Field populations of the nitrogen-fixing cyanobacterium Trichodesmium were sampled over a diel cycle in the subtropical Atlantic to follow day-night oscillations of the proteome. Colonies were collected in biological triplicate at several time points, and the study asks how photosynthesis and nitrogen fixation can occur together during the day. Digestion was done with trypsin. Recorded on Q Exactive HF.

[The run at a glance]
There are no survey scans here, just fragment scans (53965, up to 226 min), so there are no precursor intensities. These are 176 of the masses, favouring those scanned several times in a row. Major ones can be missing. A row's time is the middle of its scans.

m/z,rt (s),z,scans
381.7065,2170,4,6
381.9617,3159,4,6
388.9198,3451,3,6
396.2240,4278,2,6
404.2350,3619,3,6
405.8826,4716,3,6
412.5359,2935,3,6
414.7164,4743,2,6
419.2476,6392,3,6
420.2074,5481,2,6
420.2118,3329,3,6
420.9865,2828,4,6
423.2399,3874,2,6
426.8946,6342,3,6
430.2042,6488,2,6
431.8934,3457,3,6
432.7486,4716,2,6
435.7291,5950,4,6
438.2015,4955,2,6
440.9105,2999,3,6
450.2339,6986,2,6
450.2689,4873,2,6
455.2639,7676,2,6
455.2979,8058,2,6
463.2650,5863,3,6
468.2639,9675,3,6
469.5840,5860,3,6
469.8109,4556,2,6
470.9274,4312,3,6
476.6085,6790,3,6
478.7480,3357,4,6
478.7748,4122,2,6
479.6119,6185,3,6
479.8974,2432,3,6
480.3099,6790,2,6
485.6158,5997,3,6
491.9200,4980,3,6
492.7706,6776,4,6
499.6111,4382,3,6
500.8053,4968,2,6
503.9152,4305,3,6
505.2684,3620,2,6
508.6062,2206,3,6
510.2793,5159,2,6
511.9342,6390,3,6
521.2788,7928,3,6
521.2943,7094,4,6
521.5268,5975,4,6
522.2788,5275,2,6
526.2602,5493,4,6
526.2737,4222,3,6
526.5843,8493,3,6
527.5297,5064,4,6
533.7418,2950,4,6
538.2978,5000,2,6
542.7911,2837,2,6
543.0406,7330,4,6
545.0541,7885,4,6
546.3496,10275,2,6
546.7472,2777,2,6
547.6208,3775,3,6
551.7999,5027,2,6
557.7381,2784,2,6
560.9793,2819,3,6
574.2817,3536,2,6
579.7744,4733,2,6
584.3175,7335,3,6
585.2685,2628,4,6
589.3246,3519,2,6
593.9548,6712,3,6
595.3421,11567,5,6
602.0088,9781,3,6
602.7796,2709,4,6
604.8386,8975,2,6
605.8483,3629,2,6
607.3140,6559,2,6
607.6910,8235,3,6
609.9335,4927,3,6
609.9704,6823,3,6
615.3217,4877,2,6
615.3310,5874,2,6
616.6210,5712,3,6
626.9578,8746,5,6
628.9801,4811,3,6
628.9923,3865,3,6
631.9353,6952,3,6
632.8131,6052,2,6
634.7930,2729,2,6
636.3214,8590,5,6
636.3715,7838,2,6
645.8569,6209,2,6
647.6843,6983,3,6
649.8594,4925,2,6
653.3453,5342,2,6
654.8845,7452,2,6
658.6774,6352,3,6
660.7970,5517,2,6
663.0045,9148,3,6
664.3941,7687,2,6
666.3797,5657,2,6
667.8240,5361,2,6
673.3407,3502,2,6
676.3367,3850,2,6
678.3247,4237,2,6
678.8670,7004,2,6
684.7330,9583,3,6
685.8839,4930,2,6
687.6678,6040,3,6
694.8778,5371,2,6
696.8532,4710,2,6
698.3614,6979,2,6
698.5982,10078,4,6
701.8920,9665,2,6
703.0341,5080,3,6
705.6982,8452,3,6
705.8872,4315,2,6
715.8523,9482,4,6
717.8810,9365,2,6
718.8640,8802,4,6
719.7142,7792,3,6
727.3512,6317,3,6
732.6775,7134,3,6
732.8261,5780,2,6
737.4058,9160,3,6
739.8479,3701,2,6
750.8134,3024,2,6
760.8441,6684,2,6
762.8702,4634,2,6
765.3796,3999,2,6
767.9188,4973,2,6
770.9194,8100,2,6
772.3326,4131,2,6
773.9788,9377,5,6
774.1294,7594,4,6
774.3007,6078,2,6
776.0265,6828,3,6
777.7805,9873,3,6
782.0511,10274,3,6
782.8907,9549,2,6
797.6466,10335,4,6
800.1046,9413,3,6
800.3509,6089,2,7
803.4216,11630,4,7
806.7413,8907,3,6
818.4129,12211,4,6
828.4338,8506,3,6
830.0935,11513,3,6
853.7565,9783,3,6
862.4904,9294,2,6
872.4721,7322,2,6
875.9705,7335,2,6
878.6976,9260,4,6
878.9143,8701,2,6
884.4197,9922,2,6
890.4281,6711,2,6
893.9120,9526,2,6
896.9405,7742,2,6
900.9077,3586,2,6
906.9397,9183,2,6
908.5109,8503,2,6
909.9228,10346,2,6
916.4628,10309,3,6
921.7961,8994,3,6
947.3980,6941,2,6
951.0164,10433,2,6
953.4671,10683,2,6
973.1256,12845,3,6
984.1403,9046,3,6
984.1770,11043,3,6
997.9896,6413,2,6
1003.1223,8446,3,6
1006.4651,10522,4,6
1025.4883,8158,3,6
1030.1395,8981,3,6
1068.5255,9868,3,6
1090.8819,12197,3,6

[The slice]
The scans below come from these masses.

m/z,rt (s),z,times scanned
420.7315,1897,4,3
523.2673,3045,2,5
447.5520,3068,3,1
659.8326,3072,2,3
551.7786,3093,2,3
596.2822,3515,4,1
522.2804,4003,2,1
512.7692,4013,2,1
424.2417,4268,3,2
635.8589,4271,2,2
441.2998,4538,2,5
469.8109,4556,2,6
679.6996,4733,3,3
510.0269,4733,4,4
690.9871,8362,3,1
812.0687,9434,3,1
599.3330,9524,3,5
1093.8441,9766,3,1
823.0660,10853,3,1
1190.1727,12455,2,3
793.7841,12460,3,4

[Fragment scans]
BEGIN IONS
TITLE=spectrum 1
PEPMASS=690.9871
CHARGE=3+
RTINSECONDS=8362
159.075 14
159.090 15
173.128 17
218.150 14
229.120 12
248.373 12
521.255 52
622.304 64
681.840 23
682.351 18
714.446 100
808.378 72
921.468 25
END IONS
Fragment annotation: no ion series assigned
Best hit: no peptide assigned

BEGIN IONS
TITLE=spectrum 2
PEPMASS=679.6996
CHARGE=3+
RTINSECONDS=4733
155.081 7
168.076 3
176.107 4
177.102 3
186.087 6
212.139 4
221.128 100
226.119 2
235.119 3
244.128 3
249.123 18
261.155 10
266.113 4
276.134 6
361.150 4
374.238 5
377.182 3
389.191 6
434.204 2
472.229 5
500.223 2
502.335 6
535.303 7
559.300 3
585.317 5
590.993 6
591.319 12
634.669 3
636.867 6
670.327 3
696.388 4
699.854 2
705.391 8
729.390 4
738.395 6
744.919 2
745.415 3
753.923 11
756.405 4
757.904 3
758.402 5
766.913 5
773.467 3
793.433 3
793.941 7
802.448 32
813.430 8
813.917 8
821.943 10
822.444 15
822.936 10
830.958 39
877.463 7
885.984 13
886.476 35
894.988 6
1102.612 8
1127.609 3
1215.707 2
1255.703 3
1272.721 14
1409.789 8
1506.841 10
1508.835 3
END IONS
Fragment annotation: 261.155 y2 | 374.238 y3 | 502.335 y4 | 773.467 y6 | 1102.612 y9 | 1215.707 y10 | 1272.721 y11 | 636.867 y11 2+ | 1409.789 y12 | 705.391 y12 2+ | 1506.841 y13 | 753.923 y13 2+ | 802.448 y14 2+ | 830.958 y15 2+ | 894.988 y16 2+ | 249.123 b2 | 377.182 b3 | 434.204 b4 | 244.128 y2-NH3 | 1255.703 y11-NH3 | 696.388 y12-H2O 2+ | 744.919 y13-H2O 2+ | 745.415 y13-NH3 2+ | 793.433 y14-H2O 2+ | 793.941 y14-NH3 2+ | 821.943 y15-H2O 2+ | 822.444 y15-NH3 2+ | 885.984 y16-H2O 2+ | 886.476 y16-NH3 2+ | 559.300 b11-H2O 2+ | 221.128 a2 | 155.081 internal GP | 186.087 internal QG | 235.119 internal PH | 276.134 internal FQ | 389.191 internal GPPH
Best hit: TFQGPPHGITVERDKLNK
Match confidence: high, 99%

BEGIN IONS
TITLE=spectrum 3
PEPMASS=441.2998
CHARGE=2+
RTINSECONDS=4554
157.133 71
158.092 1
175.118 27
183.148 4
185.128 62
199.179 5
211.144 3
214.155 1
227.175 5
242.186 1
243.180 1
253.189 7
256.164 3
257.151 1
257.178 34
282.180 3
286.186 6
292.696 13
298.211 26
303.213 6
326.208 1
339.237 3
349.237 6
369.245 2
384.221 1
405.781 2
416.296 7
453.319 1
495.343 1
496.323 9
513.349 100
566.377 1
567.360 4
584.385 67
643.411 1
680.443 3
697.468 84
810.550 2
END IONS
Fragment annotation: 175.118 y1 | 303.213 y2 | 416.296 y3 | 513.349 y4 | 257.178 y4 2+ | 584.385 y5 | 292.696 y5 2+ | 697.468 y6 | 349.237 y6 2+ | 810.550 y7 | 405.781 y7 2+ | 185.128 b2 | 298.211 b3 | 369.245 b4 | 158.092 y1-NH3 | 286.186 y2-NH3 | 496.323 y4-NH3 | 567.360 y5-NH3 | 680.443 y6-NH3 | 157.133 a2 | 183.148 internal PL-CO | 199.179 internal LL-CO | 211.144 internal PL | 227.175 internal LL | 242.186 internal LK | 282.180 internal LAP | 339.237 internal PLK
Best hit: ALLAPLKR
Match confidence: high, 99%

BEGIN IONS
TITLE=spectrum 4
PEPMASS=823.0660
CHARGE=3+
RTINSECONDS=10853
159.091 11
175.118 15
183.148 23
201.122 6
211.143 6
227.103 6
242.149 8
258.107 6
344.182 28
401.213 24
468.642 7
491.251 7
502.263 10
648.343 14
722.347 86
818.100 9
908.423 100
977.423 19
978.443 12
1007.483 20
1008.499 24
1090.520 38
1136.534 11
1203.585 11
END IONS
Fragment annotation: 175.118 y1 | 401.213 y3 | 502.263 y4 | 722.347 y6 | 908.423 y7 | 1007.483 y8 | 1136.534 y9 | 977.423 b9 | 1090.520 b10 | 1203.585 b11 | 227.103 internal EP | 242.149 internal LQ | 258.107 internal QE | 159.091 imm W
Best hit: SGEPFSRSEILQEVWGYTPER
Match confidence: high, 99%

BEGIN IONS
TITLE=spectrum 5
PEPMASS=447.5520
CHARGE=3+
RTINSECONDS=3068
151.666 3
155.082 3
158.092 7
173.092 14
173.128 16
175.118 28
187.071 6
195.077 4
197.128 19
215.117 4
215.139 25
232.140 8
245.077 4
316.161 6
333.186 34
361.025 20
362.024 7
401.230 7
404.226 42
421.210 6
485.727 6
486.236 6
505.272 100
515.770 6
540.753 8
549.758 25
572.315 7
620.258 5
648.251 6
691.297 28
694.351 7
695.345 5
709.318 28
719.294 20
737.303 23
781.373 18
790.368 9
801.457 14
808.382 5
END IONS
Fragment annotation: 175.118 y1 | 232.140 y2 | 333.186 y3 | 404.226 y4 | 505.272 y5 | 485.727 y10 2+ | 549.758 y11 2+ | 737.303 b7 | 158.092 y1-NH3 | 316.161 y3-NH3 | 540.753 y11-H2O 2+ | 648.251 b6-H2O | 719.294 b7-H2O | 215.139 a2 | 155.082 internal TA-H2O | 173.092 internal TA
Best hit: EIQEGSAVTATGR + a sodium ion in place of a proton (+21.982 Da) (site open)
Match confidence: fairly high, 90%

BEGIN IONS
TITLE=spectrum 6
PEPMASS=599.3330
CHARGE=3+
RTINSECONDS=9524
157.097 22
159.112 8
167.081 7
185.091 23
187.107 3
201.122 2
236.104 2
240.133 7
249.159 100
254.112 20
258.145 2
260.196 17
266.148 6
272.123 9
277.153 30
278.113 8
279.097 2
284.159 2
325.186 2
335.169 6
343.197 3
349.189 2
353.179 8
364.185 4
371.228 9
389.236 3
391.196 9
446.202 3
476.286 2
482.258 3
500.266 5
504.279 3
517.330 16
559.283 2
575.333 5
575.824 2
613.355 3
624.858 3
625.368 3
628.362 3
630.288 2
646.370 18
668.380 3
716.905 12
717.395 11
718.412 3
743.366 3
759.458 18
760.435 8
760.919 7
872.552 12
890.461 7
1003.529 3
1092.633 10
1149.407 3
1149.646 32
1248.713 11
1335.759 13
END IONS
Fragment annotation: 260.196 y2 | 389.236 y3 | 517.330 y4 | 646.370 y5 | 759.458 y6 | 872.552 y7 | 1092.633 y9 | 1149.646 y10 | 575.333 y10 2+ | 1248.713 y11 | 624.858 y11 2+ | 1335.759 y12 | 668.380 y12 2+ | 716.905 y13 2+ | 760.435 y14 2+ | 277.153 b2 | 364.185 b3 | 371.228 y3-H2O | 628.362 y5-H2O | 743.366 b8-H2O | 249.159 a2 | 157.097 internal VG | 159.112 internal SV-CO | 167.081 internal SP-H2O | 185.091 internal SP | 187.107 internal SV | 201.122 internal LS | 240.133 internal EK-H2O | 254.112 internal SPS-H2O | 258.145 internal EK | 266.148 internal PSV-H2O | 272.123 internal SPS | 278.113 internal GGY | 284.159 internal PSV | 391.196 internal GGYL | 500.266 internal IEKE
Best hit: YLSPSVGGYLIEKELK
Match confidence: high, 99%

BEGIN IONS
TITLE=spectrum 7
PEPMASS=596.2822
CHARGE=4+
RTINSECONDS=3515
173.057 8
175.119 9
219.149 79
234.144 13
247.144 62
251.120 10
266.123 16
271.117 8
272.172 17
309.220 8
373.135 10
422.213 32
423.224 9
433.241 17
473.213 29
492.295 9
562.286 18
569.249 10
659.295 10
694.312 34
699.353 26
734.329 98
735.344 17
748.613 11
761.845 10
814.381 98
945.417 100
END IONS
Fragment annotation: 234.144 y2 | 433.241 y4 | 562.286 y5 | 734.329 y7 | 266.123 b2 | 422.213 b4 | 569.249 b5 | 659.295 y6-H2O | 373.135 internal GDEA
Best hit: HQGVM[Oxidation]VGMGQKDSYIGDEAQSK as its M+1 isotope
Match confidence: medium, 75%
Could also be: HQGVMVGM[Oxidation]GQKDSYIGDEAQSK as its M+1 isotope, very low, 10%

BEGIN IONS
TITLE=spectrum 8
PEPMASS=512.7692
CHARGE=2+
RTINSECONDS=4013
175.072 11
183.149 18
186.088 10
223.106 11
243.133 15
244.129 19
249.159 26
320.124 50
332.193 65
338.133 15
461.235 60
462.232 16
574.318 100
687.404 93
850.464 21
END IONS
Fragment annotation: 332.193 y3 | 461.235 y4 | 574.318 y5 | 687.404 y6 | 850.464 y7 | 175.072 b2 | 338.133 b3 | 320.124 b3-H2O | 186.088 internal GQ | 243.133 internal IE
Best hit: SSYLIEGQK
Match confidence: high, 99%

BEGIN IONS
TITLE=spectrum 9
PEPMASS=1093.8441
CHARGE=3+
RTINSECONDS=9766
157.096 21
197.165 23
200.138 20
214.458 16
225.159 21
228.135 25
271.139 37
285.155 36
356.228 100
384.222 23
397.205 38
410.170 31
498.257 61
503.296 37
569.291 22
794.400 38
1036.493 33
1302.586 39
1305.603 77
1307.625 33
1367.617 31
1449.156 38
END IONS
Fragment annotation: 397.205 y3 | 498.257 y4 | 569.291 y5 | 794.400 y8 | 1036.493 y10 | 1305.603 y13 | 157.096 b2 | 271.139 b4 | 384.222 b5 | 356.228 a5 | 228.135 internal GGI | 410.170 internal FFD
Best hit: GVGGIFFDYQDGQGELYKGPDNQGPAATYSK
Match confidence: fairly high, 90%

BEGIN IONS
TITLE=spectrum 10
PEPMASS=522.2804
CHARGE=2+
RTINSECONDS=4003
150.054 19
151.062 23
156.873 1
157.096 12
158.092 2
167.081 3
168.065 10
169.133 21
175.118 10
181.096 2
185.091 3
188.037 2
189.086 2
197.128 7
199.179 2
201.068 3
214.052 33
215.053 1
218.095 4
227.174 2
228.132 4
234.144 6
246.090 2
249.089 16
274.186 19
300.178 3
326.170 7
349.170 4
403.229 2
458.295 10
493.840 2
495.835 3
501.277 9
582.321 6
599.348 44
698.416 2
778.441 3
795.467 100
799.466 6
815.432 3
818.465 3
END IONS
Fragment annotation: 175.118 y1 | 274.186 y2 | 403.229 y3 | 599.348 y5 | 300.178 y5 2+ | 698.416 y6 | 795.467 y7 | 249.089 b2 | 158.092 y1-NH3 | 582.321 y5-NH3 | 778.441 y7-NH3 | 185.091 b2-CH4SO | 169.133 internal PV-CO | 197.128 internal PV | 326.170 internal PVE
Best hit: TM[Oxidation]PVPVEVR
Match confidence: high, 99%

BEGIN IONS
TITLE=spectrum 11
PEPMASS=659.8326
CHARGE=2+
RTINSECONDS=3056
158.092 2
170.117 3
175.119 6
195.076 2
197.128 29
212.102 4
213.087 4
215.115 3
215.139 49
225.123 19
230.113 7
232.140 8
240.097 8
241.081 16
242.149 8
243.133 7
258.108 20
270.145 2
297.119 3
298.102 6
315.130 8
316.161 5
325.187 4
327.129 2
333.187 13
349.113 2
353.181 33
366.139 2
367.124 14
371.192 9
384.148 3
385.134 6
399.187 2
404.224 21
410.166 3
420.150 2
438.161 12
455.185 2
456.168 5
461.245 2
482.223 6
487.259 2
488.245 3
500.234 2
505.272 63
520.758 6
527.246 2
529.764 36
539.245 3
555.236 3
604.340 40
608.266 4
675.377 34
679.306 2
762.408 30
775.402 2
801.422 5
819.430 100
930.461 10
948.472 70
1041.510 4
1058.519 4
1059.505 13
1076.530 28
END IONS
Relative to scan 5, this peptide measures about 21.98 Da lighter. Shared peaks include that scan's y1, y2, y3, y4 and y5.
Fragment annotation: 175.119 y1 | 232.140 y2 | 333.187 y3 | 404.224 y4 | 505.272 y5 | 604.340 y6 | 675.377 y7 | 762.408 y8 | 819.430 y9 | 948.472 y10 | 1076.530 y11 | 243.133 b2 | 371.192 b3 | 500.234 b4 | 158.092 y1-NH3 | 215.115 y2-NH3 | 316.161 y3-NH3 | 487.259 y5-H2O | 488.245 y5-NH3 | 801.422 y9-H2O | 930.461 y10-H2O | 1058.519 y11-H2O | 1059.505 y11-NH3 | 529.764 y11-H2O 2+ | 225.123 b2-H2O | 353.181 b3-H2O | 482.223 b4-H2O | 539.245 b5-H2O | 215.139 a2 | 212.102 internal ATG-H2O | 230.113 internal ATG | 240.097 internal QE-H2O | 242.149 internal IQ | 258.108 internal QE | 297.119 internal QEG-H2O | 315.130 internal QEG
Best hit: EIQEGSAVTATGR
Match confidence: high, 99%

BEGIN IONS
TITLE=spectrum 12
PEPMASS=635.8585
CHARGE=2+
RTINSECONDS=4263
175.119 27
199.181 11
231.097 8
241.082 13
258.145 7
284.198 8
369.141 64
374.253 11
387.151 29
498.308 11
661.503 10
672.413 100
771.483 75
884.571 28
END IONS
Fragment annotation: 175.119 y1 | 374.253 y3 | 672.413 y6 | 771.483 y7 | 884.571 y8 | 387.151 b3 | 498.308 y9-NH3 2+ | 241.082 b2-H2O | 369.141 b3-H2O | 231.097 a2
Best hit: EEQLVGQIAKR
Match confidence: high, 99%

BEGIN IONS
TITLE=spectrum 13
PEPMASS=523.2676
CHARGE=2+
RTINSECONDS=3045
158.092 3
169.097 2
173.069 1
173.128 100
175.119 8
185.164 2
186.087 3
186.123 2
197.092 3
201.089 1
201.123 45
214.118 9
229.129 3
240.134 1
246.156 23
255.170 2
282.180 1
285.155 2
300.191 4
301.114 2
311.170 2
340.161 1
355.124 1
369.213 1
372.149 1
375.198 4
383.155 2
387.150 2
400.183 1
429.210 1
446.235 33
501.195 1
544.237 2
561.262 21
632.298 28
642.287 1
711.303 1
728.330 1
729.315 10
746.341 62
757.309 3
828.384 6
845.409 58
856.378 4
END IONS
Fragment annotation: 175.119 y1 | 246.156 y2 | 375.198 y3 | 446.235 y4 | 561.262 y5 | 632.298 y6 | 746.341 y7 | 845.409 y8 | 201.123 b2 | 300.191 b3 | 158.092 y1-NH3 | 229.129 y2-NH3 | 429.210 y4-NH3 | 544.237 y5-NH3 | 728.330 y7-H2O | 729.315 y7-NH3 | 828.384 y8-NH3 | 282.180 b3-H2O | 173.128 a2 | 186.087 internal NA | 186.123 internal VN-CO | 201.089 internal AE | 214.118 internal VN | 285.155 internal VNA | 301.114 internal NAD | 372.149 internal NADA | 387.150 internal ADAE | 400.183 internal VNAD
Best hit: SIVNADAEAR
Match confidence: high, 99%

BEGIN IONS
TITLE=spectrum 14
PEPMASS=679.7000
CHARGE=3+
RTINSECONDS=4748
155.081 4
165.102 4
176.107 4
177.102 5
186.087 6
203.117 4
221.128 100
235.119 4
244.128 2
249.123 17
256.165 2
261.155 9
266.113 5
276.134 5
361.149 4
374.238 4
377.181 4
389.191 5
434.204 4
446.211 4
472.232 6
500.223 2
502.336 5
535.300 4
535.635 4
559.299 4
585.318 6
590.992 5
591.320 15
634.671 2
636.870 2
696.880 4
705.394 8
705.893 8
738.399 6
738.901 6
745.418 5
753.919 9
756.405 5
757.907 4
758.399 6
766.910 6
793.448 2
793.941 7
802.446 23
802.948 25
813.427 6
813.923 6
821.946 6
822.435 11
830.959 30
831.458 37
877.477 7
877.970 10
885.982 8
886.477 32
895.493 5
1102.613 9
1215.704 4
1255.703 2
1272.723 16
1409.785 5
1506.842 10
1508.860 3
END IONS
Same precursor as scan 2 and at about the same time. Recurring here: that scan's y11, y11 2+, y12, y12 2+, y13, y13 2+, y14 2+ and y15 2+.
Fragment annotation: 261.155 y2 | 374.238 y3 | 502.336 y4 | 1102.613 y9 | 1215.704 y10 | 1272.723 y11 | 636.870 y11 2+ | 1409.785 y12 | 705.394 y12 2+ | 1506.842 y13 | 753.919 y13 2+ | 802.446 y14 2+ | 830.959 y15 2+ | 249.123 b2 | 377.181 b3 | 434.204 b4 | 244.128 y2-NH3 | 1255.703 y11-NH3 | 696.880 y12-NH3 2+ | 745.418 y13-NH3 2+ | 793.448 y14-H2O 2+ | 793.941 y14-NH3 2+ | 821.946 y15-H2O 2+ | 822.435 y15-NH3 2+ | 885.982 y16-H2O 2+ | 886.477 y16-NH3 2+ | 559.299 b11-H2O 2+ | 221.128 a2 | 155.081 internal GP | 186.087 internal QG | 235.119 internal PH | 276.134 internal FQ | 389.191 internal GPPH | 705.893 y12 2+ isotope | 802.948 y14 2+ isotope | 831.458 y15 2+ isotope
Best hit: TFQGPPHGITVERDKLNK
Match confidence: high, 99%

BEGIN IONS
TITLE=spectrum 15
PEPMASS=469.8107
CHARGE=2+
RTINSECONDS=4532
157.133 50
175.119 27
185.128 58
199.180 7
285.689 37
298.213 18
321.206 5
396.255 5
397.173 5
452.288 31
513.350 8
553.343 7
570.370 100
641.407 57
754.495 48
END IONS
Relative to scan 3, the neutral mass is about 57.02 Da heavier. The peaks in common include that scan's b2, b3 and y1. Moved by the same mass, divided by the ion's charge: scan 3's y4 to 570.370, y4 2+ to 285.689, y5 to 641.407, y5 2+ to 321.206, y6 to 754.495.
Fragment annotation: 175.119 y1 | 570.370 y4 | 285.689 y4 2+ | 641.407 y5 | 321.206 y5 2+ | 754.495 y6 | 185.128 b2 | 298.213 b3 | 553.343 y4-NH3 | 157.133 a2
Best hit: ALLAPLK[Carbamidomethyl]R
Match confidence: medium, 70%

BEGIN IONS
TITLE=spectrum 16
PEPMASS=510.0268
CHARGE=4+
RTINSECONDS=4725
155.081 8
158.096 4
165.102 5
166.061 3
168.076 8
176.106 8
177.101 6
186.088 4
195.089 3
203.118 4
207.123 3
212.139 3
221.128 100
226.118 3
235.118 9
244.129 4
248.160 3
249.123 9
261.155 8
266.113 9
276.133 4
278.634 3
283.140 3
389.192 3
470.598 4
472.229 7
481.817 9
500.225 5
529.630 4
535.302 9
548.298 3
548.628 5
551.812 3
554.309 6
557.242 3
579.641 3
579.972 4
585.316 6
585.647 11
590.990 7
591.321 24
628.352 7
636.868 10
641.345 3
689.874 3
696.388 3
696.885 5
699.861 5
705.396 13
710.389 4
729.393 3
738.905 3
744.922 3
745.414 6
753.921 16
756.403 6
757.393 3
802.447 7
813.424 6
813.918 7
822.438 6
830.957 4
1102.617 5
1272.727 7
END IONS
The same neutral mass as scan 14, at another charge and at about the same time. Recurring here: that scan's y2, y9, y11, y11 2+, y12 2+, y13 2+, y14 2+ and y15 2+.
Fragment annotation: 261.155 y2 | 1102.617 y9 | 551.812 y9 2+ | 1272.727 y11 | 636.868 y11 2+ | 705.396 y12 2+ | 470.598 y12 3+ | 753.921 y13 2+ | 802.447 y14 2+ | 535.302 y14 3+ | 830.957 y15 2+ | 554.309 y15 3+ | 249.123 b2 | 244.129 y2-NH3 | 628.352 y11-NH3 2+ | 696.388 y12-H2O 2+ | 696.885 y12-NH3 2+ | 744.922 y13-H2O 2+ | 745.414 y13-NH3 2+ | 822.438 y15-NH3 2+ | 221.128 a2 | 155.081 internal GP | 186.088 internal QG | 195.089 internal HG | 207.123 internal PH-CO | 235.118 internal PH | 276.133 internal FQ | 283.140 internal QGP | 389.192 internal GPPH
Best hit: TFQGPPHGITVERDKLNK
Match confidence: fairly high, 90%

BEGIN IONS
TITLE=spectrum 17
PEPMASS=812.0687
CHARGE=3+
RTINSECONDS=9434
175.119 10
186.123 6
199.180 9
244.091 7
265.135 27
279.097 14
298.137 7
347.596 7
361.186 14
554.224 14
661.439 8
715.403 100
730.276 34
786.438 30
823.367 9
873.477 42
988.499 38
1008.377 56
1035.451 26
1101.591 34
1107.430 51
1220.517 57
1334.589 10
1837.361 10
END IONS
Fragment annotation: 175.119 y1 | 715.403 y7 | 786.438 y8 | 873.477 y9 | 988.499 y10 | 1101.591 y11 | 730.276 b6 | 1008.377 b8 | 1107.430 b9 | 554.224 b9 2+ | 1220.517 b10 | 279.097 internal YD
Best hit: HYDEGQYDVLIIDSAPTGTALR
Match confidence: fairly high, 90%

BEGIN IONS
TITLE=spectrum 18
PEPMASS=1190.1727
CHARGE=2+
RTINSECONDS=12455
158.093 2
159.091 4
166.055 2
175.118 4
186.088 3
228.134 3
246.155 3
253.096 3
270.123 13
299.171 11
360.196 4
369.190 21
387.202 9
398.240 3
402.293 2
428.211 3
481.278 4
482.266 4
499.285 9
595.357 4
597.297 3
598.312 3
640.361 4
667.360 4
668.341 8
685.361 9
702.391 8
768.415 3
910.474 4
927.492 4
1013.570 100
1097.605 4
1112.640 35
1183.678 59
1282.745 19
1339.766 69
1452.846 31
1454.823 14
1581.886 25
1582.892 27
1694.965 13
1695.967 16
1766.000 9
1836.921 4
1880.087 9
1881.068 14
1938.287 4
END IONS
Fragment annotation: 175.118 y1 | 246.155 y2 | 360.196 y3 | 702.391 y7 | 1013.570 y10 | 1112.640 y11 | 1183.678 y12 | 1282.745 y13 | 1339.766 y14 | 1452.846 y15 | 1581.886 y16 | 1694.965 y17 | 1766.000 y18 | 387.202 b3 | 685.361 b6 | 927.492 b8 | 1097.605 b10 | 158.093 y1-NH3 | 270.123 b2-H2O | 369.190 b3-H2O | 597.297 b5-NH3 | 667.360 b6-H2O | 668.341 b6-NH3 | 910.474 b8-NH3 | 186.088 internal NA | 228.134 internal IN | 299.171 internal INA | 398.240 internal VINA | 428.211 internal NALE | 159.091 imm W | 1582.892 y16 isotope | 1695.967 y17 isotope
Best hit: WTVINALELGVAVPTITAAVNAR
Match confidence: high, 99%

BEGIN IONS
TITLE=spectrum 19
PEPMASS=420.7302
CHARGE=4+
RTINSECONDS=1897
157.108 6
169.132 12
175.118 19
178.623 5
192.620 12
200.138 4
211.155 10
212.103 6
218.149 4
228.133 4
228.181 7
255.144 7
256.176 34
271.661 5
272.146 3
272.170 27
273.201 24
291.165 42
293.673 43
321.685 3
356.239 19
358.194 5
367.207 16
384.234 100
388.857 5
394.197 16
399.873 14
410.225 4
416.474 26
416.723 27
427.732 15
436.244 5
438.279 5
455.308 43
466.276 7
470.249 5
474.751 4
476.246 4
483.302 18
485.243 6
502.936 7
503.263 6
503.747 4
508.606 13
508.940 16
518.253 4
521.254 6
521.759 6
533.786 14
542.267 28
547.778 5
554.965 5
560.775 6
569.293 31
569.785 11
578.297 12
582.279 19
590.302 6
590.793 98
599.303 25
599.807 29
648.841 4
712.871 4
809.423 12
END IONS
Fragment annotation: 175.118 y1 | 272.170 y2 | 293.673 y5 2+ | 358.194 y6 2+ | 436.244 y7 2+ | 291.165 y7 3+ | 599.303 y10 2+ | 399.873 y10 3+ | 648.841 y11 2+ | 712.871 y12 2+ | 508.606 y13 3+ | 256.176 b2 | 384.234 b3 | 192.620 b3 2+ | 483.302 b4 | 809.423 b7 | 470.249 b12 3+ | 157.108 y1-H2O | 255.144 y2-NH3 | 427.732 y7-NH3 2+ | 485.243 y8-NH3 2+ | 542.267 y9-NH3 2+ | 590.302 y10-H2O 2+ | 590.793 y10-NH3 2+ | 367.207 b3-NH3 | 466.276 b4-NH3 | 474.751 b8-NH3 2+ | 228.181 a2 | 356.239 a3 | 455.308 a4 | 416.474 prec-NH3 4+ | 200.138 internal VQ-CO | 212.103 internal PN | 228.133 internal VQ | 416.723 prec-NH3 4+ isotope | 508.940 y13 3+ isotope | 599.807 y10 2+ isotope
Best hit: RVQVPNDRETGRPR
Match confidence: high, 99%

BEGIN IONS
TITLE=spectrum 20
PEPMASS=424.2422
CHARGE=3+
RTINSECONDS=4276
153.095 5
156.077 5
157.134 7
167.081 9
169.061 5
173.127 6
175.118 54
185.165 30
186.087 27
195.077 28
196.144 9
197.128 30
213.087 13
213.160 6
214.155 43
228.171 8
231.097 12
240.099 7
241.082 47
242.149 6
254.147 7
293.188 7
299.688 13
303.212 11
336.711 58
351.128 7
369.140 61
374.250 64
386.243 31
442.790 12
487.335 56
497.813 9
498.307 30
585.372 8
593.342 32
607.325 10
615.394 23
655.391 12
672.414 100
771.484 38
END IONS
The same neutral mass as scan 12, at another charge and at about the same time. The peaks in common include that scan's y1, y3, y6 and y7.
Fragment annotation: 175.118 y1 | 303.212 y2 | 374.250 y3 | 487.335 y4 | 615.394 y5 | 672.414 y6 | 336.711 y6 2+ | 771.484 y7 | 386.243 y7 2+ | 442.790 y8 2+ | 299.688 y5-NH3 2+ | 655.391 y6-NH3 | 498.307 y9-NH3 2+ | 241.082 b2-H2O | 369.140 b3-H2O | 231.097 a2 | 185.165 internal LV-CO | 186.087 internal GQ | 213.160 internal LV | 214.155 internal QL-CO | 242.149 internal QL
Best hit: EEQLVGQIAKR
Match confidence: high, 99%

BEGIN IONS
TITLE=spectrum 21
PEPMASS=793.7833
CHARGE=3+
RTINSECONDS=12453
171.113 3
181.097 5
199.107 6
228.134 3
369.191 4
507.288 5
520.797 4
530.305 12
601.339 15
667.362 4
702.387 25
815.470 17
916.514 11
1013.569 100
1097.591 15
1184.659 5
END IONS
The same neutral mass as scan 18, in a different charge state and at about the same time. Recurring here: scan 18's b10, y7 and y10.
Fragment annotation: 530.305 y5 | 601.339 y6 | 702.387 y7 | 815.470 y8 | 916.514 y9 | 1013.569 y10 | 507.288 y10 2+ | 1097.591 b10 | 369.191 b3-H2O | 171.113 internal LG | 181.097 internal PT-H2O | 199.107 internal PT | 228.134 internal IN
Best hit: WTVINALELGVAVPTITAAVNAR
Match confidence: fairly high, 90%

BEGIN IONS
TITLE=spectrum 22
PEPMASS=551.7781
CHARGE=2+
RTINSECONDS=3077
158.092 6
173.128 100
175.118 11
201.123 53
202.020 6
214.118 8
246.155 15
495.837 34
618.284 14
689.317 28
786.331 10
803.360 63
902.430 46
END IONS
Fragment annotation: 175.118 y1 | 246.155 y2 | 618.284 y5 | 689.317 y6 | 803.360 y7 | 902.430 y8 | 201.123 b2 | 158.092 y1-NH3 | 786.331 y7-NH3 | 173.128 a2 | 214.118 internal VN
Best hit: SIVNADAE[Carbamidomethyl]AR
Match confidence: low, 40%
Could also be: SIVNAD[Carbamidomethyl]AEAR, very low, 30%

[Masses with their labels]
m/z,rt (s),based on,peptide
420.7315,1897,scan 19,RVQVPNDRETGRPR
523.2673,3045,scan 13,SIVNADAEAR
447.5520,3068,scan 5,EIQEGSAVTATGR with a sodium ion in place of a proton (+21.982 Da); the site is not settled
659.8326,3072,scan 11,EIQEGSAVTATGR
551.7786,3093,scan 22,SIVNADAE[Carbamidomethyl]AR (only a guess)
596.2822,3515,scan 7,HQGVM[Oxidation]VGMGQKDSYIGDEAQSK as its M+1 isotope (site uncertain)
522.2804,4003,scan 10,TM[Oxidation]PVPVEVR
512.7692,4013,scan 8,SSYLIEGQK
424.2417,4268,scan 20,EEQLVGQIAKR
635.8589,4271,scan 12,EEQLVGQIAKR
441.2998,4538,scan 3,ALLAPLKR
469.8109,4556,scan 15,ALLAPLK[Carbamidomethyl]R (uncertain)
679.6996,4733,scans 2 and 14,TFQGPPHGITVERDKLNK
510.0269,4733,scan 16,TFQGPPHGITVERDKLNK
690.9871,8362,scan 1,unlabelled
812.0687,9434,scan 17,HYDEGQYDVLIIDSAPTGTALR
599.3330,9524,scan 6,YLSPSVGGYLIEKELK
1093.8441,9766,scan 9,GVGGIFFDYQDGQGELYKGPDNQGPAATYSK
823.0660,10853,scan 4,SGEPFSRSEILQEVWGYTPER
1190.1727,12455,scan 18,WTVINALELGVAVPTITAAVNAR
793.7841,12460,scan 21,WTVINALELGVAVPTITAAVNAR